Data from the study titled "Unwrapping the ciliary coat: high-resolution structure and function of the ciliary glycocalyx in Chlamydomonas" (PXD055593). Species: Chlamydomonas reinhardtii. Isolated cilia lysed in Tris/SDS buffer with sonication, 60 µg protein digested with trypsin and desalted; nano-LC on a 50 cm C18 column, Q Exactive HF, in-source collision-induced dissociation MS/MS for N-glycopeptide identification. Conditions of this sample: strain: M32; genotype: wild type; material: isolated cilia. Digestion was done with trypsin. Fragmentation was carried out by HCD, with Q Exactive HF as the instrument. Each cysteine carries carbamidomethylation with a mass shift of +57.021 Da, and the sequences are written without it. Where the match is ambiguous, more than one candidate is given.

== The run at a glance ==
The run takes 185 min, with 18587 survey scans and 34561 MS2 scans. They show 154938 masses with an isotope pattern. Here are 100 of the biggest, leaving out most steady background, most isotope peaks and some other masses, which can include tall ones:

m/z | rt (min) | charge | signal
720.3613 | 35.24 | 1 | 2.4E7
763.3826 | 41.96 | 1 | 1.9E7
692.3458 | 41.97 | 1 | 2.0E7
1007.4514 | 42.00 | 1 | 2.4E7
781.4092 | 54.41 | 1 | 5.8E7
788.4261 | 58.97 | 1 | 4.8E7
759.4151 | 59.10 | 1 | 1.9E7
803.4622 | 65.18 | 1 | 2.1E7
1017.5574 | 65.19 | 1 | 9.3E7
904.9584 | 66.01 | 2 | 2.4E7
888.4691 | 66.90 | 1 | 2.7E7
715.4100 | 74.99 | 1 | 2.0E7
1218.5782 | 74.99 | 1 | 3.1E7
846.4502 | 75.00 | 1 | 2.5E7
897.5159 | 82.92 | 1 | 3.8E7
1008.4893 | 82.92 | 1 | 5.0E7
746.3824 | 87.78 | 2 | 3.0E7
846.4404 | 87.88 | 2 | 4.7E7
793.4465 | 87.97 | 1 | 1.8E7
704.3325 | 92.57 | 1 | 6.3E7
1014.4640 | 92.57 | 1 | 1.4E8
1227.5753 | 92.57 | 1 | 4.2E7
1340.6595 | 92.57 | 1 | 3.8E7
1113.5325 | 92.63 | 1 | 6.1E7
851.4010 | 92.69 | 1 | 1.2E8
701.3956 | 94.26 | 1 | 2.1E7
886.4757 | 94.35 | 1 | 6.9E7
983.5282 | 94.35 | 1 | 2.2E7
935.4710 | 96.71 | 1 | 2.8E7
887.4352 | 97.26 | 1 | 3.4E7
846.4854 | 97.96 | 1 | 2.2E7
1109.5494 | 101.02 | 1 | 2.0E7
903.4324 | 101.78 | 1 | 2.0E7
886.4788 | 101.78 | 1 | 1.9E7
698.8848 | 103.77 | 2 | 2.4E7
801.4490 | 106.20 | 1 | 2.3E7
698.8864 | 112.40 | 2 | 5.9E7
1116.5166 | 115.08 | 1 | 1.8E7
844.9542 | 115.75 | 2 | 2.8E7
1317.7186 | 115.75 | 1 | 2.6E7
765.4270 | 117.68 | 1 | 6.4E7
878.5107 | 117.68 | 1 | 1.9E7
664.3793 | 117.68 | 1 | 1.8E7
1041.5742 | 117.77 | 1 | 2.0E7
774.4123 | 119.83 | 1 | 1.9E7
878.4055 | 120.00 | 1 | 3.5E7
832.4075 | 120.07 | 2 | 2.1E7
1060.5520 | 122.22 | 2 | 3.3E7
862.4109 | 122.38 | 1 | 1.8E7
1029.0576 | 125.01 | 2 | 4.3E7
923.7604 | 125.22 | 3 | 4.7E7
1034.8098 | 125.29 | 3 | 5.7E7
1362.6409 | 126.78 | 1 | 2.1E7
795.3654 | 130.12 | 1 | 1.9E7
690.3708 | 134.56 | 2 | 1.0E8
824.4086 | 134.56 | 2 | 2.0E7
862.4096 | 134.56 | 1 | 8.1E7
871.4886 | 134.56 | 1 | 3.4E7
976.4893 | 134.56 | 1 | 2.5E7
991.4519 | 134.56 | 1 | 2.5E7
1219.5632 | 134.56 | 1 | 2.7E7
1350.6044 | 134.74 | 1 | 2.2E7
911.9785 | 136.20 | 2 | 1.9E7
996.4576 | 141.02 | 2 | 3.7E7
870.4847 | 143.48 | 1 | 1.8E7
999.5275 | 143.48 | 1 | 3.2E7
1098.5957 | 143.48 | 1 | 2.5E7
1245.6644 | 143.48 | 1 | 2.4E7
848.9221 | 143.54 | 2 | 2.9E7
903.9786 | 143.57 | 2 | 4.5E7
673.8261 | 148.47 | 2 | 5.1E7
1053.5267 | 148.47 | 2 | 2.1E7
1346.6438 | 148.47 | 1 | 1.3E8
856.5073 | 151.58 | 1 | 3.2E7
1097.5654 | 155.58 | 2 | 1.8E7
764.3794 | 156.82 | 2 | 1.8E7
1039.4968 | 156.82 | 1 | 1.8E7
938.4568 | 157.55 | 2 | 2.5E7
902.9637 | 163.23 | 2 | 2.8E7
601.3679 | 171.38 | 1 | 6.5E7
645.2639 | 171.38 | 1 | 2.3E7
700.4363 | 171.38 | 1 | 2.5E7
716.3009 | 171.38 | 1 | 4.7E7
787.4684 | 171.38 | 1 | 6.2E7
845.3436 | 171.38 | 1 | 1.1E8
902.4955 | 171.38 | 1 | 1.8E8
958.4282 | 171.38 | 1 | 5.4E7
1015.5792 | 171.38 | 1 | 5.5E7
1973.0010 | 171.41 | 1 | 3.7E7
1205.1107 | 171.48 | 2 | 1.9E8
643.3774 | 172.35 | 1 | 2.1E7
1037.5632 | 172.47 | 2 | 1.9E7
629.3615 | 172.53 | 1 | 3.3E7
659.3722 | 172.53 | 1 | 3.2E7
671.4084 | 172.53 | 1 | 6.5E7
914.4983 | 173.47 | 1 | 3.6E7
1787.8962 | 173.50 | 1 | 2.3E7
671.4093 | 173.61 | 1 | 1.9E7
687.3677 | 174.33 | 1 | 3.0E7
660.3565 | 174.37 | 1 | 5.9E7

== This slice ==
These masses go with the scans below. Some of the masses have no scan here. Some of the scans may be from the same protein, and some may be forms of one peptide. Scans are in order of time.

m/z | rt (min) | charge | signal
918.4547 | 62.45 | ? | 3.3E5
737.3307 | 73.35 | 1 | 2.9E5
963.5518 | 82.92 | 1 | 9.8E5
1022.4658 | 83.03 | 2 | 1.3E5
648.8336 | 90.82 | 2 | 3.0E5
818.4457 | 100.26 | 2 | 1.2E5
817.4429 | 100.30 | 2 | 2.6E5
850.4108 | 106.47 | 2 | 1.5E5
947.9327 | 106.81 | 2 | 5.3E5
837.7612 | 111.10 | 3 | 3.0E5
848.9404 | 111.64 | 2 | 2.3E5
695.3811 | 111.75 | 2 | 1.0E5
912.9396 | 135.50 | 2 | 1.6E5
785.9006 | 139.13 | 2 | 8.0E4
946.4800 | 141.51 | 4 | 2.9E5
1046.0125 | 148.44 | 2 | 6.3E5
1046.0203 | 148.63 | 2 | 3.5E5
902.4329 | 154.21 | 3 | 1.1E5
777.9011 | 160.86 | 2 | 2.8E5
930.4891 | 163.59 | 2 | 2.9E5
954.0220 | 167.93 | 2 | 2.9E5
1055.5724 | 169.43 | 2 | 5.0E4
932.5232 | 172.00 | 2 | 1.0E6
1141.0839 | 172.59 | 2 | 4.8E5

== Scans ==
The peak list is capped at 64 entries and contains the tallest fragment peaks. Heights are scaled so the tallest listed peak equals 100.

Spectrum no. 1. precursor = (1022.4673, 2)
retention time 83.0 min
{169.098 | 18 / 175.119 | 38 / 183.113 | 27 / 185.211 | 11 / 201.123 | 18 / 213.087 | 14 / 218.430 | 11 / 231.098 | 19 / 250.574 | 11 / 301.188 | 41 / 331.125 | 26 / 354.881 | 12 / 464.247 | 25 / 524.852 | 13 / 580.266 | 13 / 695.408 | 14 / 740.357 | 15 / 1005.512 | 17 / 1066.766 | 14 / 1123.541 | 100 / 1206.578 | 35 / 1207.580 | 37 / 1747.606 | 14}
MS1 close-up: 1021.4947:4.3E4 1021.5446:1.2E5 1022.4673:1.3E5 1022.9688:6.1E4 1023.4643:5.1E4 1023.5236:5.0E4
What it could be:
#1 VTETN(+0.98)DIM(+15.99)PASQFETTSR (confidence 0.75)
#2 VTETNDIM(+15.99)PASQFETTSR picked at isotope +1 (confidence 0.15)
A deamidated peptide is hard to tell from a heavier isotope of the unmodified one.
Fragment assignments, assuming the first:
169.10: internal-PA
175.12: y1
183.11: b2-H2O
201.12: b2
213.09: internal-TE-H2O
231.10: internal-TE
464.25: y4
740.36: y6
1123.54: y10
1206.58: y11-CH4SO
1207.58: y11-CH4SO isotope

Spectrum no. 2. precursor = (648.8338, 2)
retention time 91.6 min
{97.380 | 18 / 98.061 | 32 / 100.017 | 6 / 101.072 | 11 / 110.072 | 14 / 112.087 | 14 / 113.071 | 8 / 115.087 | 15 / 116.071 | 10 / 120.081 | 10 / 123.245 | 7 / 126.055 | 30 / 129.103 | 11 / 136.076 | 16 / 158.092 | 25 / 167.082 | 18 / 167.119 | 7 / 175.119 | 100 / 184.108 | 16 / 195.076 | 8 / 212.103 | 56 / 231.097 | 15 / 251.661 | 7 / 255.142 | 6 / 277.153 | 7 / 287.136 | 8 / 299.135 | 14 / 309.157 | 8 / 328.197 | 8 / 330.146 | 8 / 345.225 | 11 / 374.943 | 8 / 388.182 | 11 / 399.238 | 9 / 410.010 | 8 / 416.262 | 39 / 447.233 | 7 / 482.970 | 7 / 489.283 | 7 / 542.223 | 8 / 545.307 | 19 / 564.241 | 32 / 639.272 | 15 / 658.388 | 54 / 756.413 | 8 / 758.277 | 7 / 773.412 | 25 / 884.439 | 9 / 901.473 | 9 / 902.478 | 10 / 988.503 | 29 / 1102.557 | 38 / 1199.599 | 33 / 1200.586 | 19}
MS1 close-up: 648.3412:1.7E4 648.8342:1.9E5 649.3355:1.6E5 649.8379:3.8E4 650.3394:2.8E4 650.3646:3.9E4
What it could be:
#1 PPNSQDLEAGIR (confidence 0.99)
Fragment assignments:
101.07: Imm-Q
112.09: Imm-R-NH3
158.09: y1-NH3
167.12: a2
175.12: y1
184.11: internal-PN-CO
212.10: internal-PN
299.14: internal-PNS
309.16: b3
328.20: y3-NH3
345.23: y3
399.24: y4-NH3
416.26: y4
542.22: internal-PNSQD
545.31: y5
639.27: b6
658.39: y6
773.41: y7
884.44: y8-NH3
901.47: y8
902.48: y8 isotope
988.50: y9
1102.56: y10
1199.60: y11

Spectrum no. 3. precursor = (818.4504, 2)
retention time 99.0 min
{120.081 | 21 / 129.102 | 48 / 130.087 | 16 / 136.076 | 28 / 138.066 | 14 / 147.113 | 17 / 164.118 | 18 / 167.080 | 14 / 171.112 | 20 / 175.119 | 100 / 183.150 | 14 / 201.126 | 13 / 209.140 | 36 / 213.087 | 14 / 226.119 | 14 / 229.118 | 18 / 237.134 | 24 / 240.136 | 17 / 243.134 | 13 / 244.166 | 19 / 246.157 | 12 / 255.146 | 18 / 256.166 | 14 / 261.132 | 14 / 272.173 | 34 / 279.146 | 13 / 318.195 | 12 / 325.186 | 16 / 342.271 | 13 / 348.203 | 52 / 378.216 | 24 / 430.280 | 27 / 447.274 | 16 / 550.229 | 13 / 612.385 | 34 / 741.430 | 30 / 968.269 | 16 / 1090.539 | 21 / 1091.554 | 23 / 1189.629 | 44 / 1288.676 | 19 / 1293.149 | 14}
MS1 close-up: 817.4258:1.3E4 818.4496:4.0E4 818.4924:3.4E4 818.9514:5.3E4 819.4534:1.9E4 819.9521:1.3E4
What it could be:
#1 PIHVVAYDEPGAVIR (confidence 0.90)
Fragment assignments:
136.08: Imm-Y
175.12: y1
183.15: a2
226.12: internal-PGA
325.19: internal-PGAV
348.20: b3
447.27: b4
612.39: y6
741.43: y7
1090.54: y10
1189.63: y11
1288.68: y12

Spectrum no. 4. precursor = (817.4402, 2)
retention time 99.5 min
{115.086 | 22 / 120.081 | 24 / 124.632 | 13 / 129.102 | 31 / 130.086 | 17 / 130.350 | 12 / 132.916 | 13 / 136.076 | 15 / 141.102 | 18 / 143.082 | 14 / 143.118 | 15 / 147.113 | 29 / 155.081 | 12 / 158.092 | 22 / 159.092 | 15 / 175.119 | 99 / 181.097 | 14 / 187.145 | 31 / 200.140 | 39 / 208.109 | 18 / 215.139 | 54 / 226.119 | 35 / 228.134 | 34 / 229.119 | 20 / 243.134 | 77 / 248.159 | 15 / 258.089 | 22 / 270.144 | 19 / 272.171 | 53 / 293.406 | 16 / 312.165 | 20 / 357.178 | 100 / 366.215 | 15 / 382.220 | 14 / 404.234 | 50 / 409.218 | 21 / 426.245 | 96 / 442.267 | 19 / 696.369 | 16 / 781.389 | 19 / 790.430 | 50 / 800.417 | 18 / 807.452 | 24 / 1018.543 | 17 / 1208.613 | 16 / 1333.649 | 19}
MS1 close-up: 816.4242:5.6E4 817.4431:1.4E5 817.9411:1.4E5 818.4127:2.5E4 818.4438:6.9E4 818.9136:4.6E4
What it could be:
#1 LENLEVEPQRPPGR (confidence 0.85)
#2 anything else (confidence 0.15)
Fragment assignments:
155.08: internal-PG
158.09: y1-NH3
175.12: y1
200.14: internal-NL-CO
215.14: a2
226.12: internal-PQ
228.13: internal-NL
229.12: internal-EV
243.13: b2
312.17: y3-NH3
357.18: b3
382.22: internal-PQR
404.23: y7++
409.22: y4-NH3
426.25: y4
696.37: y12++
790.43: y7-NH3
807.45: y7
1018.54: y9-NH3
1208.61: b10

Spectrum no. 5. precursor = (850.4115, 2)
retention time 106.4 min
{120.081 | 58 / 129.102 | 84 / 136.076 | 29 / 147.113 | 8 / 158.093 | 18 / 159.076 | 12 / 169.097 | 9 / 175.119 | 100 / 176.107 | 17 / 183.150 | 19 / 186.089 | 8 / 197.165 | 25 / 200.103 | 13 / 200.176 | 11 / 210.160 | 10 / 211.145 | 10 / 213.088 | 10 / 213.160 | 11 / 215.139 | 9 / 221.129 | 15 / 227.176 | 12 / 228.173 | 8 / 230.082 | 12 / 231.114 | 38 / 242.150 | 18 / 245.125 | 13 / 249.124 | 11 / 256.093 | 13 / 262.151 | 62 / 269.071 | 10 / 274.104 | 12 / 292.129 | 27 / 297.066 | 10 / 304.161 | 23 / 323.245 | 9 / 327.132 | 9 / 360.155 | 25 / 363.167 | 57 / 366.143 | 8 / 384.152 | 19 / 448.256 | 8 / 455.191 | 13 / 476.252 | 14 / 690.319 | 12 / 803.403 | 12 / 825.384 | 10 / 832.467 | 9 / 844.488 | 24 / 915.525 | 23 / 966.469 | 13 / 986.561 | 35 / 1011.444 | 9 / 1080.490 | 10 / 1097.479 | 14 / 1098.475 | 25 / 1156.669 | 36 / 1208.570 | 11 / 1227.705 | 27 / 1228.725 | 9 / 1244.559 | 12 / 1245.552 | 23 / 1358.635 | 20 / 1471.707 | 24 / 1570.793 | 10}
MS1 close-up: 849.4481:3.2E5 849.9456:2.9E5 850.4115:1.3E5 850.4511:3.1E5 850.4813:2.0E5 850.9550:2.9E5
What it could be:
#1 FTELQNYIQANDSR picked at isotope +1 (confidence 0.99)
Fragment assignments:
120.08: Imm-F
136.08: Imm-Y
158.09: y1-NH3
175.12: y1
221.13: a2
231.11: b2-H2O
245.13: y2-NH3
249.12: b2
262.15: y2
360.16: b3-H2O
476.25: internal-YIQA
690.32: y6
803.40: y7
966.47: y8
1208.57: y10

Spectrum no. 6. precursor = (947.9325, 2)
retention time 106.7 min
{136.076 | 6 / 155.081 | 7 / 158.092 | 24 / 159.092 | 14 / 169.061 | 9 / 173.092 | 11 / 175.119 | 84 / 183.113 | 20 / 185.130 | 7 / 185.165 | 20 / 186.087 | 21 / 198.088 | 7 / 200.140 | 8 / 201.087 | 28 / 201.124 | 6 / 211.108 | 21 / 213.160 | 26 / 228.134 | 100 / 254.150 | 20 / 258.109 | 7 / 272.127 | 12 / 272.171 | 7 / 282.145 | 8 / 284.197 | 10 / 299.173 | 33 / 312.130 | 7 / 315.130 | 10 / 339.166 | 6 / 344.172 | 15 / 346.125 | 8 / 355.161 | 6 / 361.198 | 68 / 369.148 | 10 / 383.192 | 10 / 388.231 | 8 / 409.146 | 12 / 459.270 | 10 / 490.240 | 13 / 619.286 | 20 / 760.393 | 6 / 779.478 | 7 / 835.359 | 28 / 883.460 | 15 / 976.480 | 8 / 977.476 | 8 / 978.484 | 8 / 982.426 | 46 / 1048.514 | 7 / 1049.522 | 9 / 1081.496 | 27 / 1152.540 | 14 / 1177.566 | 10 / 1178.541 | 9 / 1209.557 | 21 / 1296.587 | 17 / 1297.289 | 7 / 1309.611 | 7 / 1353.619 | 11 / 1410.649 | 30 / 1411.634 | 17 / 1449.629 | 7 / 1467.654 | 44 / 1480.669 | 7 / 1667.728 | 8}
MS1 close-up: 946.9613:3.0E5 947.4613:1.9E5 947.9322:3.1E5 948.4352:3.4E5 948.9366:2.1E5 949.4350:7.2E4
What it could be:
#1 LNAEGGGSGAVFSEEEWR (confidence 0.99)
Fragment assignments:
158.09: y1-NH3
159.09: Imm-W
173.09: internal-AE-CO
175.12: y1
186.09: internal-NA
200.14: a2
201.09: internal-AE
211.11: b2-NH3
228.13: b2
258.11: internal-AEG
282.15: b3-NH3
299.17: b3
315.13: internal-NAE
344.17: y2-NH3
346.13: internal-SEE
361.20: y2
490.24: y3
619.29: y4
835.36: y6
982.43: y7
1081.50: y8
1152.54: y9
1209.56: y10
1296.59: y11
1353.62: y12
1410.65: y13
1449.63: y14-H2O
1467.65: y14
1667.73: y16

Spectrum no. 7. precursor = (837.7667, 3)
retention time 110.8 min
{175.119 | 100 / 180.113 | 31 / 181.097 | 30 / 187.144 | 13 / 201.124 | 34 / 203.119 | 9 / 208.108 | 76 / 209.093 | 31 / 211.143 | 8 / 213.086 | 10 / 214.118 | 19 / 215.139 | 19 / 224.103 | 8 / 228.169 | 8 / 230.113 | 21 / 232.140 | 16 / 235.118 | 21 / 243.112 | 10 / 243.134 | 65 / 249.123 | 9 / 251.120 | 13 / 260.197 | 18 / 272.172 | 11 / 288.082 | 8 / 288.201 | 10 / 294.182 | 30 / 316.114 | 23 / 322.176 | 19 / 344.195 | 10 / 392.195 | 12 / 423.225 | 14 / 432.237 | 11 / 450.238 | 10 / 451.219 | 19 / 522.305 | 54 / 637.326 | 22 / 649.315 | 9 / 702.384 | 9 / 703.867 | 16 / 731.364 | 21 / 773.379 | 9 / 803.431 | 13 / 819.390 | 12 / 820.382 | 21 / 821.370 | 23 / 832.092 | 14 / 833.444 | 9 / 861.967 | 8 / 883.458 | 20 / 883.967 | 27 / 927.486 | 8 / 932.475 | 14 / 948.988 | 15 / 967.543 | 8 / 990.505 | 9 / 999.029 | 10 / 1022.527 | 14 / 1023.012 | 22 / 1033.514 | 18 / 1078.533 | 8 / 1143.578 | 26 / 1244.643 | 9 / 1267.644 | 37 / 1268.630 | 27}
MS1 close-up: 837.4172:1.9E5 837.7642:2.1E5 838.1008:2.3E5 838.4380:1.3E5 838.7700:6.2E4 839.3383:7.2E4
What it could be:
#1 QPLEFMTQIRPHTETTNQALR (confidence 0.99)
Fragment assignments:
175.12: y1
208.11: b2-H2O
209.09: b2-NH3
288.20: y2
322.18: b3-NH3
450.24: b4-H2O
451.22: b4-NH3
702.38: y6
703.87: y12-NH3++
731.36: b12-NH3++
803.43: y7
832.09: parent-NH3+++
883.46: y15++
883.97: y15++ isotope
932.48: y8
948.99: y16++
1022.53: y17++
1033.51: y9
1078.53: y18-NH3++
1143.58: y19++
1244.64: b10
1267.64: y11

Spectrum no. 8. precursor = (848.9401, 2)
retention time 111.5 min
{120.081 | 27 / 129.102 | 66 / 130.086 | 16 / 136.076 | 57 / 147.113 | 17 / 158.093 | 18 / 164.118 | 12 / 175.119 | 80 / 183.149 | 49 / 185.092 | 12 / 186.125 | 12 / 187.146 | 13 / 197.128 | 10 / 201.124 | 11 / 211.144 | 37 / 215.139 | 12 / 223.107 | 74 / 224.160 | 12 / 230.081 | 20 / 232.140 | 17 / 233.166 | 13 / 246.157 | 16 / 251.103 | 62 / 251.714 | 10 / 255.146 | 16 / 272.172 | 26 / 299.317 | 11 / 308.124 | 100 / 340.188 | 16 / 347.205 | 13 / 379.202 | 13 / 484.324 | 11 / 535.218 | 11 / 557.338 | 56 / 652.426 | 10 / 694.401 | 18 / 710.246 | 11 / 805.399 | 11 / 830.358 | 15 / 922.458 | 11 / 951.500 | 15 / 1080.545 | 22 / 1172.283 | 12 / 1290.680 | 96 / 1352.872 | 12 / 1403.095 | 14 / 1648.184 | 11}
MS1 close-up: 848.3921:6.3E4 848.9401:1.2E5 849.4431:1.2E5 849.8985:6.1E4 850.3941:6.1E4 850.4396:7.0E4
What it could be:
#1 SYGVPIEEQHPITAR (confidence 0.99)
Fragment assignments:
136.08: Imm-Y
158.09: y1-NH3
175.12: y1
183.15: internal-PI-CO
187.15: internal-IT-CO
197.13: internal-VP
211.14: internal-PI
215.14: internal-IT
223.11: a2
246.16: y2
251.10: b2
308.12: b3
340.19: internal-PIE
347.21: y3
557.34: y5
694.40: y6
951.50: y8
1080.55: y9
1290.68: y11

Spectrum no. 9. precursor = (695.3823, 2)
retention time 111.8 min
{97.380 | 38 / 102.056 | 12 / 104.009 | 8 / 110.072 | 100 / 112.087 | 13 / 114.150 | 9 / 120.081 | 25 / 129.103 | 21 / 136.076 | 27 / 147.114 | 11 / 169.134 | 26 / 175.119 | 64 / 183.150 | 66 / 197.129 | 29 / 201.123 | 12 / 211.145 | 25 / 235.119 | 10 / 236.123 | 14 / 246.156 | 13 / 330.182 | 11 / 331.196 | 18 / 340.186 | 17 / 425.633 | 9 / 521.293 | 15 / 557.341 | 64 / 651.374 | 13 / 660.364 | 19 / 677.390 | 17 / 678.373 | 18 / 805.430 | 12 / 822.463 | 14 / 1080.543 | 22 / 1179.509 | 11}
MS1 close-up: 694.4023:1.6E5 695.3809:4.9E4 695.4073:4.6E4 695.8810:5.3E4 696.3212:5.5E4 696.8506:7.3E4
Compared with scan 8, the neutral mass is about 307.12 Da lighter. Shared peaks include that scan's y1, y2, y5 and y9.
What it could be:
#1 VPIEEQHPITAR (confidence 0.99)
Fragment assignments:
102.06: Imm-E
110.07: Imm-H
112.09: Imm-R-NH3
169.13: a2
175.12: y1
183.15: internal-PI-CO
197.13: b2
211.15: internal-PI
235.12: internal-HP
246.16: y2
340.19: internal-PIE
557.34: y5
805.43: y7-NH3
822.46: y7
1080.54: y9

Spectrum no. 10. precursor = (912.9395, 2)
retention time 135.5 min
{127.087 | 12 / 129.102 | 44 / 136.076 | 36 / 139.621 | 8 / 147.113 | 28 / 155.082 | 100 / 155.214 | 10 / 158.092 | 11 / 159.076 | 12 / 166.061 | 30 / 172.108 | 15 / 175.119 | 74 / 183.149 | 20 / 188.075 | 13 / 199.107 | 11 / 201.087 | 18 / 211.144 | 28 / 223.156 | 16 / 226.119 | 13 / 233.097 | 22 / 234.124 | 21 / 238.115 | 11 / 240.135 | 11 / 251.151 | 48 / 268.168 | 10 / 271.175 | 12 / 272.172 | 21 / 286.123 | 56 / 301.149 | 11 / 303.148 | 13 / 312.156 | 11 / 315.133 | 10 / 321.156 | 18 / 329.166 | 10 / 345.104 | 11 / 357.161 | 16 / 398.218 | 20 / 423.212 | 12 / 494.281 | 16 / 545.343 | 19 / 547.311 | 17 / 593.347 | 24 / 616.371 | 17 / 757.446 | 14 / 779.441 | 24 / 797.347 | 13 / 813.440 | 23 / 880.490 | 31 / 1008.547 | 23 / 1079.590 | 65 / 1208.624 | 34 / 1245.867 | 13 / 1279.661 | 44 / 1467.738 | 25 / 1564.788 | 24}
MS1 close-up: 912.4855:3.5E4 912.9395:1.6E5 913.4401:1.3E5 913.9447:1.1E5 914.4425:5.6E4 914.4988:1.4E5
What it could be:
#1 MEPGMAEAQTYASAVLR (confidence 0.99)
Fragment assignments:
136.08: Imm-Y
158.09: y1-NH3
175.12: y1
233.10: a2
271.18: y2-NH3
286.12: internal-PGM
301.15: internal-AQT
357.16: internal-PGMA
545.34: y5
616.37: y6
779.44: y7
880.49: y8
1008.55: y9
1079.59: y10
1208.62: y11
1279.66: y12
1467.74: y14
1564.79: y15

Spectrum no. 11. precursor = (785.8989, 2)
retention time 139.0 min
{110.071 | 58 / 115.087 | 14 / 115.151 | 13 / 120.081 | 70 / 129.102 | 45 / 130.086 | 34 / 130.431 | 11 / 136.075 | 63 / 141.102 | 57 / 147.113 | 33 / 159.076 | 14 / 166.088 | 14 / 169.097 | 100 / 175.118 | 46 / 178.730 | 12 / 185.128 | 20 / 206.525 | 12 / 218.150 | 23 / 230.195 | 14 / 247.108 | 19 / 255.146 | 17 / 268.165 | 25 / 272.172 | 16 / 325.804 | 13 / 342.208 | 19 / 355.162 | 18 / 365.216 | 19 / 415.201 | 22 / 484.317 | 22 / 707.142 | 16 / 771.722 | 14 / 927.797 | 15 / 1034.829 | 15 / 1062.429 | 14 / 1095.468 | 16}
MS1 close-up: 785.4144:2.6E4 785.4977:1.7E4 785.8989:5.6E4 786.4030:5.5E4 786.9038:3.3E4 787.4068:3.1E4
What it could be:
#1 PAVM(+15.99)IDTADYLFAK (confidence 0.85)
#2 anything else (confidence 0.15)
Fragment assignments:
120.08: Imm-F
129.10: y1-H2O
130.09: y1-NH3
136.08: Imm-Y
141.10: a2
147.11: y1
169.10: b2
218.15: y2
247.11: internal-VM(+15.99)
268.17: b3
365.22: y3
415.20: b4

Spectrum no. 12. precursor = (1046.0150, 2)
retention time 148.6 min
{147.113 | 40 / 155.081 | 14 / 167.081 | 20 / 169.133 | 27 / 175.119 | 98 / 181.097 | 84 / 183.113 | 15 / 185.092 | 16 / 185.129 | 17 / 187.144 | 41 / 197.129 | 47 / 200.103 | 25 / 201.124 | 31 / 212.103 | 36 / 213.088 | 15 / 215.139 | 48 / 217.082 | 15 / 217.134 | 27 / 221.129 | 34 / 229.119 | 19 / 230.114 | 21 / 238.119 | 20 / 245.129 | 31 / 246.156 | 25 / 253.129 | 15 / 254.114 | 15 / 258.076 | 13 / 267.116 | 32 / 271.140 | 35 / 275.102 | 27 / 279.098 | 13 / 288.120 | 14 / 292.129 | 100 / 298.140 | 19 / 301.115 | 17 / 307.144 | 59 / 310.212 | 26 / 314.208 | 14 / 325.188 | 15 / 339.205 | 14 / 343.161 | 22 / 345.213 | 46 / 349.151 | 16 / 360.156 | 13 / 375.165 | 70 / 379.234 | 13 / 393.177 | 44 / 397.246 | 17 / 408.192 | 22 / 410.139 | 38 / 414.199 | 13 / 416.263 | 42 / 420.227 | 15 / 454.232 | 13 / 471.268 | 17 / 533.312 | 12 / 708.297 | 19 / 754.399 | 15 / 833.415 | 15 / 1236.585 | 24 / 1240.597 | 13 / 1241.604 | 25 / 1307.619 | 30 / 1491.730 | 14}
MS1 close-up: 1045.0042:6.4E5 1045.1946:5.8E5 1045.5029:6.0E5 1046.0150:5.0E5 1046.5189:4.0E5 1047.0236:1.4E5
What it could be:
#1 QAALSEALASGISTEMDLQR (confidence 0.90)
Fragment assignments:
175.12: y1
200.10: b2
253.13: b3-H2O
254.11: b3-NH3
271.14: b3
416.26: y3
454.23: b5-NH3
1236.59: y11
1307.62: y12
1491.73: y14

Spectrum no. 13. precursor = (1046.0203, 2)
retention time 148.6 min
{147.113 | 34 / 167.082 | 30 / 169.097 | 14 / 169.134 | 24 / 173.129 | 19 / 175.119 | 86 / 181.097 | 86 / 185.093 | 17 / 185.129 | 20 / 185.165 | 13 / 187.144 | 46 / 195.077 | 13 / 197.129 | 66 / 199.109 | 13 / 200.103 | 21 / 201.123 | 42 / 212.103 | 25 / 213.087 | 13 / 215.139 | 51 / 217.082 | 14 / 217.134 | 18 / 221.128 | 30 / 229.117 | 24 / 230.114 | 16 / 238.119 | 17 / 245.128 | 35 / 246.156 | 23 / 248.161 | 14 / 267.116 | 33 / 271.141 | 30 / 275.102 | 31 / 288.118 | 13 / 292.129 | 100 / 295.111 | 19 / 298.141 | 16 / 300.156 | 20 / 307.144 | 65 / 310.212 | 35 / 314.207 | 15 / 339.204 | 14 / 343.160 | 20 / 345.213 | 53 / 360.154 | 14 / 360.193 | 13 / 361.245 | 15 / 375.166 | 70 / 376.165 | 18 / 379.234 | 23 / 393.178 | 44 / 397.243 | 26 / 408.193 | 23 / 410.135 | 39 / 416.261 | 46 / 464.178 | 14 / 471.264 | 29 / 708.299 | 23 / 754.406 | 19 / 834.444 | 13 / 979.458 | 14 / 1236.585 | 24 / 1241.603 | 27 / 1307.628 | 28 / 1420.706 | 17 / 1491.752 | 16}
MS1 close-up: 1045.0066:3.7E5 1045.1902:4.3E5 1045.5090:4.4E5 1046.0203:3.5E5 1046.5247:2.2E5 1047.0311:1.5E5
The same precursor as scan 12 and at about the same time. Shared peaks include that scan's b2, b3, y1, y3, y11, y12 and y14.
What it could be:
#1 QAALSEALASGISTEMDLQR (confidence 0.99)
Fragment assignments:
175.12: y1
200.10: b2
271.14: b3
416.26: y3
471.26: b5
979.46: y8
1236.59: y11
1307.63: y12
1420.71: y13
1491.75: y14

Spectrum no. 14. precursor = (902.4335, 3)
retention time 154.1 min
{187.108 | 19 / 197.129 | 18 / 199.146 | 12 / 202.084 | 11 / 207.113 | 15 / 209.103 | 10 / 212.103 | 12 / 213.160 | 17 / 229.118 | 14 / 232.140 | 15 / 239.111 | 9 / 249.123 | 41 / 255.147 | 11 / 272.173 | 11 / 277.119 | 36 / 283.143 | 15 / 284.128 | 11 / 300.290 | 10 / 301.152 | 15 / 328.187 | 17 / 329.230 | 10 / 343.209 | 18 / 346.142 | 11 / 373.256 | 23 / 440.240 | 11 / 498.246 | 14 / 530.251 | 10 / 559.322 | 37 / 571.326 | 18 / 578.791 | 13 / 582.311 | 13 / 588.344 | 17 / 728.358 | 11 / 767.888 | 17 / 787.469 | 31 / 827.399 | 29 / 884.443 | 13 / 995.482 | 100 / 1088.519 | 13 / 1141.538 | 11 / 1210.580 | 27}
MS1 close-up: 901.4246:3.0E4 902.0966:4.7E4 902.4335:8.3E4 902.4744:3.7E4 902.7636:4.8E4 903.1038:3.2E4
What it could be:
#1 FESFNQEWLDVVSQPAGGMAAHAGR picked at isotope +1 (confidence 0.85)
#2 anything else (confidence 0.15)
Fragment assignments:
187.11: internal-VS
199.15: internal-VV
209.10: internal-AH
229.12: internal-LD
232.14: y2
249.12: a2
277.12: b2
283.14: y6-NH3++
328.19: internal-LDV
346.14: b3-H2O
440.24: y4
498.25: y11++
582.31: y6
827.40: y9
995.48: y11
1088.52: y21-H2O++
1210.58: y13

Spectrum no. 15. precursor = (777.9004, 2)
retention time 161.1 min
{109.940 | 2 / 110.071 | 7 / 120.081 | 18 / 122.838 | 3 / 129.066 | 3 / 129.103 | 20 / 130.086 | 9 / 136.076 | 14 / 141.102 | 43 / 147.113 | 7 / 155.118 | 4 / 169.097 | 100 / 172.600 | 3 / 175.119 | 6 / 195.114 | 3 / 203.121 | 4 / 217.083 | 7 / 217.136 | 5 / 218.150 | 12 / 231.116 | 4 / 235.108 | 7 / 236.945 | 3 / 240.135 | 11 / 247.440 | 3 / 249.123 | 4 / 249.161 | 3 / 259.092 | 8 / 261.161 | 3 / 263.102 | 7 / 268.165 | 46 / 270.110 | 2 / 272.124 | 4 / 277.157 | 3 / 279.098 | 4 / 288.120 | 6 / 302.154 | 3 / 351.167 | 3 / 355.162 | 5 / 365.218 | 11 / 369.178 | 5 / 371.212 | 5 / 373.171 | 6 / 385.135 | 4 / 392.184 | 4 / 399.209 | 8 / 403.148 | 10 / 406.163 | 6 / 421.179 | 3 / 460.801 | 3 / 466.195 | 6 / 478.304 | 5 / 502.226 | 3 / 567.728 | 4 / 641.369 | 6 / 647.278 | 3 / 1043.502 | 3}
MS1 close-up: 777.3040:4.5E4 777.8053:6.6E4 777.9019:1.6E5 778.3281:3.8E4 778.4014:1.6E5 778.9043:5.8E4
Against scan 11, this peptide measures about 16.00 Da lighter. Recurring here: that scan's b2, b3, y1, y2 and y3. Shifted by that mass: that scan's b4 to 399.21.
What it could be:
#1 PAVMIDTADYLFAK (confidence 0.99)
Fragment assignments:
120.08: Imm-F
129.10: y1-H2O
130.09: y1-NH3
136.08: Imm-Y
141.10: a2
147.11: y1
169.10: b2
203.12: internal-VM-CO
217.08: internal-DT
218.15: y2
231.12: internal-VM
249.16: internal-YL-CO
261.16: internal-LF
268.17: b3
270.11: internal-DTA-H2O
277.16: internal-YL
279.10: internal-DY
288.12: internal-DTA
302.15: internal-AVM
365.22: y3
371.21: a4
392.18: internal-DYL
399.21: b4
403.15: internal-DTAD
478.30: y4
641.37: y5
1043.50: y9

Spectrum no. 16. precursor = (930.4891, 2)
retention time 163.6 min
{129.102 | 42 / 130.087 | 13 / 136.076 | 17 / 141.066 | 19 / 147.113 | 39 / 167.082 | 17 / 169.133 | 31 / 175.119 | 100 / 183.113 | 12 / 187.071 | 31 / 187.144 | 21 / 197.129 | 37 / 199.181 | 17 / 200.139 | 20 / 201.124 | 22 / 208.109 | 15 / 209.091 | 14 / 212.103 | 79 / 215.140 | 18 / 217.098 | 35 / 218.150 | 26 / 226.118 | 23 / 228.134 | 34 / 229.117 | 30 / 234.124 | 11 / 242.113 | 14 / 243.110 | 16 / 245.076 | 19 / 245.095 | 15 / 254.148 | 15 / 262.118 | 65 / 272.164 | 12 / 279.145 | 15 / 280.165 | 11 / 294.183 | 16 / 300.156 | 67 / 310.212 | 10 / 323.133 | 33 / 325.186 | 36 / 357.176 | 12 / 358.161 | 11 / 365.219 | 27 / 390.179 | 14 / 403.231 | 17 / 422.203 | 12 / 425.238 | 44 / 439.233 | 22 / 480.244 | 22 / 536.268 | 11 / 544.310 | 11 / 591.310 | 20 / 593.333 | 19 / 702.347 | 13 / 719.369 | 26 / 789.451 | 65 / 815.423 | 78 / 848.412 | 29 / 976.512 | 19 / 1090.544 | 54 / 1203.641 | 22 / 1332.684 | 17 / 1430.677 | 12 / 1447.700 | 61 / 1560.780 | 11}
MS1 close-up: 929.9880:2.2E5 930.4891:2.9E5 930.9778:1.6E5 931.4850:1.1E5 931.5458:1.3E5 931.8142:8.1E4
What it could be:
#1 FNQPNLNLEPVLDFAK picked at isotope +1 (confidence 0.40)
#2 FNQPN(+0.98)LNLEPVLDFAK (confidence 0.30)
#3 FNQPNLN(+0.98)LEPVLDFAK (confidence 0.25)
A deamidated peptide is hard to tell from a heavier isotope of the unmodified one.
Fragment assignments, assuming the first:
129.10: y1-H2O
130.09: y1-NH3
147.11: y1
200.14: y2-H2O
201.12: y2-NH3
218.15: y2
234.12: a2
245.10: b2-NH3
262.12: b2
365.22: y3
390.18: b3
480.24: y4
593.33: y5
789.45: y7

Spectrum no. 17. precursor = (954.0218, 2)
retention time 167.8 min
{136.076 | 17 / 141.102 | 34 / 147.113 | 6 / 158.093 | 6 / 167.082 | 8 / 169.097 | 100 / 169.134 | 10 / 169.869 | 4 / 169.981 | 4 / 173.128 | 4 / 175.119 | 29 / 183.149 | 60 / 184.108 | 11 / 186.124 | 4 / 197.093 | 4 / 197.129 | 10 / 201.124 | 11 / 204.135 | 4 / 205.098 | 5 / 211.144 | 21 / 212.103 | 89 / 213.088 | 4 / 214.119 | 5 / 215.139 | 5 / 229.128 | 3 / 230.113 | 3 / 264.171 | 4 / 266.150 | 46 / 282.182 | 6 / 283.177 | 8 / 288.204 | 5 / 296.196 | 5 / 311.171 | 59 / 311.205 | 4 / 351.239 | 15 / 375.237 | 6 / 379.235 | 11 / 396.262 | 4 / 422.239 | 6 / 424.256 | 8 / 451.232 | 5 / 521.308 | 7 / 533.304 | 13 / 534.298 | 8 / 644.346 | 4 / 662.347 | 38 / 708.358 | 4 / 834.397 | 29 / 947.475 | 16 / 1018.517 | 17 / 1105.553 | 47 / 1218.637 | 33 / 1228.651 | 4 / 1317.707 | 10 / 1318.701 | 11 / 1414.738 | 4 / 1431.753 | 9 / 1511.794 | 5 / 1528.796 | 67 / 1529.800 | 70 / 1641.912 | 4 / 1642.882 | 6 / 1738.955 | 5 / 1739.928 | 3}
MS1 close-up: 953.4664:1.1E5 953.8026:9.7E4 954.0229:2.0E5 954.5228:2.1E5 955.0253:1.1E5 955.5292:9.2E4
What it could be:
#1 PAPLPNVLSALGDESASLR (confidence 0.99)
Fragment assignments:
141.10: a2
158.09: y1-NH3
169.10: b2
173.13: internal-LS-CO
175.12: y1
183.15: internal-PL-CO
184.11: internal-PN-CO
186.12: internal-NV-CO
201.12: internal-LS
211.14: internal-PL
212.10: internal-PN
214.12: internal-NV
266.15: b3
282.18: internal-APL
288.20: y2
311.17: internal-PNV
351.24: a4
375.24: y3
379.24: b4
422.24: internal-PLPN
424.26: internal-LPNV
521.31: internal-PLPNV
533.30: y5
644.35: y6-H2O
662.35: y6
834.40: y8
947.48: y9
1018.52: y10
1105.55: y11
1218.64: y12
1228.65: b13-NH3
1317.71: y13
1318.70: y13 isotope
1414.74: y14-NH3
1431.75: y14
1511.79: y15-NH3
1528.80: y15
1529.80: y15 isotope
1738.96: y17

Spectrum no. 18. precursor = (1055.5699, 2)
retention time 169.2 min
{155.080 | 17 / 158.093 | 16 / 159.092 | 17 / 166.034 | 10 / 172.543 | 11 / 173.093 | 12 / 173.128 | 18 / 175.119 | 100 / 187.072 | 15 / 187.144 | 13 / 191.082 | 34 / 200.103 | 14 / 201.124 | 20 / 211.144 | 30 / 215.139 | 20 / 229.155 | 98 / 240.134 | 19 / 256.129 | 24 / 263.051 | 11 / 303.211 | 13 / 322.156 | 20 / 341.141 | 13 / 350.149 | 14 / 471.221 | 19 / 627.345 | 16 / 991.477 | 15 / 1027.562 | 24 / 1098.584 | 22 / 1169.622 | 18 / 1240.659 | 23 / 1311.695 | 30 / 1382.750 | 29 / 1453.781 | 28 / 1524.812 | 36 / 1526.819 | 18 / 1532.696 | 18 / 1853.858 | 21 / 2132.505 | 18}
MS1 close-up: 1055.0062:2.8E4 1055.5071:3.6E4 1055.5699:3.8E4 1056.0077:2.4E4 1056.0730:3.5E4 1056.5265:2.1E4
What it could be:
#1 AQTATLAAAAAAAITNAVQPER (confidence 0.90)
Fragment assignments:
158.09: y1-NH3
175.12: y1
200.10: b2
1027.56: y9
1098.58: y10
1169.62: y11
1240.66: y12
1311.70: y13
1382.75: y14
1453.78: y15
1524.81: y16

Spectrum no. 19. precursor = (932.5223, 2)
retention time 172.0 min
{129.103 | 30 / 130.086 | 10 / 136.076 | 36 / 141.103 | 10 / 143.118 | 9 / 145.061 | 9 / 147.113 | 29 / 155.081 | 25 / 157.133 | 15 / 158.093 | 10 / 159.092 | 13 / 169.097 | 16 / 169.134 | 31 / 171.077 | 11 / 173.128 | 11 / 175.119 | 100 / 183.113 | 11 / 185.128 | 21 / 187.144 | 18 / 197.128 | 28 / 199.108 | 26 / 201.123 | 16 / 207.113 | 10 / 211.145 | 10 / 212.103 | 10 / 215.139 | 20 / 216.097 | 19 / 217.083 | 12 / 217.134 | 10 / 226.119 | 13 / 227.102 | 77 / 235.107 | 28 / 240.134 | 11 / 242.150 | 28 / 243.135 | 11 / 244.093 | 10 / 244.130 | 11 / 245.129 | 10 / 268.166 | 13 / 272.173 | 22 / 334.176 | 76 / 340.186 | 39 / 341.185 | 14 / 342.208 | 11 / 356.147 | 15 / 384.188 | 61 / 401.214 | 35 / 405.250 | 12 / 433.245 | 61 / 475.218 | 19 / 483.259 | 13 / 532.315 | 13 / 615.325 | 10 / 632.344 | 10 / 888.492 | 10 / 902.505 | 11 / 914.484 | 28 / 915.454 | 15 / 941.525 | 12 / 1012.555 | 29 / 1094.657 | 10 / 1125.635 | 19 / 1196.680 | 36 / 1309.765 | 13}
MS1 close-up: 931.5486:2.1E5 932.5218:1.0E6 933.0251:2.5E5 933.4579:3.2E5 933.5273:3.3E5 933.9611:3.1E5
What it could be:
#1 NTPELIALAVNLTQNPR (confidence 0.99)
Fragment assignments:
158.09: y1-NH3
175.12: y1
216.10: b2
272.17: y2
615.33: y5
941.53: y8
1012.56: y9
1125.64: y10
1196.68: y11
1309.77: y12

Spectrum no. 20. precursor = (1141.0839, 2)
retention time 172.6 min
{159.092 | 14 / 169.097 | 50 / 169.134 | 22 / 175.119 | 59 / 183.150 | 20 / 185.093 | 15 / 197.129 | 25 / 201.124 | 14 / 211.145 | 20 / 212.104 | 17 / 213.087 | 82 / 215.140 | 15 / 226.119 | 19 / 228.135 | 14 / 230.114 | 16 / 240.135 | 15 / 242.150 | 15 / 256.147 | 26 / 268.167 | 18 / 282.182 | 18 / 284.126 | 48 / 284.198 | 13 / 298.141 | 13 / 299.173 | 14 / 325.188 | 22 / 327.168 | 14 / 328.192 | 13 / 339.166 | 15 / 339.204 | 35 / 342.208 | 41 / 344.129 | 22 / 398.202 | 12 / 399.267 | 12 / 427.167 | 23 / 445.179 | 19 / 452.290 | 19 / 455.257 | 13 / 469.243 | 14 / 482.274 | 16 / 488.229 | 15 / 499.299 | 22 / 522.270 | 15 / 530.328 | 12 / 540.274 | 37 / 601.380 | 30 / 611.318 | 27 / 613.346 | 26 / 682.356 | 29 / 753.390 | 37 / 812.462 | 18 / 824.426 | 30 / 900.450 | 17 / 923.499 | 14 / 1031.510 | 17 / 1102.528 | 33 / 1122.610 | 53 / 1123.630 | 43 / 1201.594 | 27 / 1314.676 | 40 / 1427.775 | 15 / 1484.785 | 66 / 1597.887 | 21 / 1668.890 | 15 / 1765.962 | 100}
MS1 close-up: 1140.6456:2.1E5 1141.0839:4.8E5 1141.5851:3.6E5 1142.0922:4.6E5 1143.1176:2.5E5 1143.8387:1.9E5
What it could be:
#1 APDMTPALGILVAMTGENPVQR (confidence 0.99)
Fragment assignments:
169.10: b2
175.12: y1
242.15: internal-ALG
282.18: internal-PAL
284.13: b3
284.20: internal-LGI
325.19: internal-PVQ
339.20: internal-PALG
344.13: internal-PDM
452.29: internal-PALGI
482.27: y4-NH3
499.30: y4
613.35: y5
900.45: y8
1031.51: y9
1102.53: y10
1201.59: y11
1314.68: y12
1427.78: y13
1484.79: y14
1597.89: y15
1668.89: y16
1765.96: y17

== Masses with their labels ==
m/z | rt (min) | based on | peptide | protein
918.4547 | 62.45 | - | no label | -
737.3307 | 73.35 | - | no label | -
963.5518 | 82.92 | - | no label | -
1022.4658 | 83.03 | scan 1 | VTETN(+0.98)DIM(+15.99)PASQFETTSR (uncertain) | Uncharacterized protein (A0A2K3DGM1)
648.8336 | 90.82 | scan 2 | PPNSQDLEAGIR | Uncharacterized protein (A0A2K3DGM1)
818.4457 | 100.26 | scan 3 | PIHVVAYDEPGAVIR | Uncharacterized protein (A0A2K3DGM1)
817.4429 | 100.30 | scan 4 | LENLEVEPQRPPGR | Uncharacterized protein (A0A2K3DGM1)
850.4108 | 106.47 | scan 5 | FTELQNYIQANDSR picked at isotope +1 | Uncharacterized protein (A0A2K3DGM1)
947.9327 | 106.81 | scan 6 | LNAEGGGSGAVFSEEEWR | IFT81
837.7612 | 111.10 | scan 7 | QPLEFMTQIRPHTETTNQALR | Uncharacterized protein (A8J0T8)
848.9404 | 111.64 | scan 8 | SYGVPIEEQHPITAR | Uncharacterized protein (A8J0T8)
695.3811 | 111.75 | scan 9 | VPIEEQHPITAR | Uncharacterized protein (A8J0T8)
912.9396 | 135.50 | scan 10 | MEPGMAEAQTYASAVLR | Uncharacterized protein (A0A2K3CVY4)
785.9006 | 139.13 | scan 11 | PAVM(+15.99)IDTADYLFAK | Uncharacterized protein (A0A2K3DGM1)
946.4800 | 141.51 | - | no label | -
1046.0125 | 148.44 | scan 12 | QAALSEALASGISTEMDLQR | IFT81
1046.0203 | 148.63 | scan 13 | QAALSEALASGISTEMDLQR | IFT81
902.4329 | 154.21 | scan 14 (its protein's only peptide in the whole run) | FESFNQEWLDVVSQPAGGMAAHAGR picked at isotope +1 | KAP (rests on one peptide)
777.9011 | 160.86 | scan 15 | PAVMIDTADYLFAK | Uncharacterized protein (A0A2K3DGM1)
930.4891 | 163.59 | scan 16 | FNQPNLNLEPVLDFAK picked at isotope +1 (uncertain) | Uncharacterized protein (A0A2K3DGM1)
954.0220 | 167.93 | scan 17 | PAPLPNVLSALGDESASLR | Uncharacterized protein (A0A2K3CVY4)
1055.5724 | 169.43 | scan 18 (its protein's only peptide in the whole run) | AQTATLAAAAAAAITNAVQPER | Uncharacterized protein (A0A2K3CWI5) (rests on one peptide)
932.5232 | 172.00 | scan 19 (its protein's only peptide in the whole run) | NTPELIALAVNLTQNPR | KAP (rests on one peptide)
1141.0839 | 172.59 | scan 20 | APDMTPALGILVAMTGENPVQR | Uncharacterized protein (A0A2K3CVY4)

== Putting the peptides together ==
- Scans 1, 2, 3, 4, 5, 11, 15 and 16: 7 peptides of Uncharacterized protein (CHLRE_08g362650v5, A0A2K3DGM1). These scans cover residues 138-152, 326-341, 403-416, 447-464, 889-902, 1011-1024 and 1311-1322 of its 1409 residues.
- Scans 6, 12 and 13: 2 peptides of Intraflagellar transport protein 81 (IFT81, Q68RJ5). These scans cover residues 290-309 and 382-399 of its 683 residues.
- Scans 7, 8 and 9: 3 peptides of Uncharacterized protein (CHLRE_02g144450v5, A8J0T8). These scans cover residues 95-109 and 115-135 of its 196 residues.
- Scans 10, 17 and 20: 3 peptides of Uncharacterized protein (CHLRE_16g680342v5, A0A2K3CVY4). These scans cover residues 106-127, 135-153 and 455-471 of its 585 residues.
- Scans 14 and 19: 2 peptides of Kinesin associated protein (KAP, Q5G8B9). These scans cover residues 516-532 and 753-777 of its 847 residues.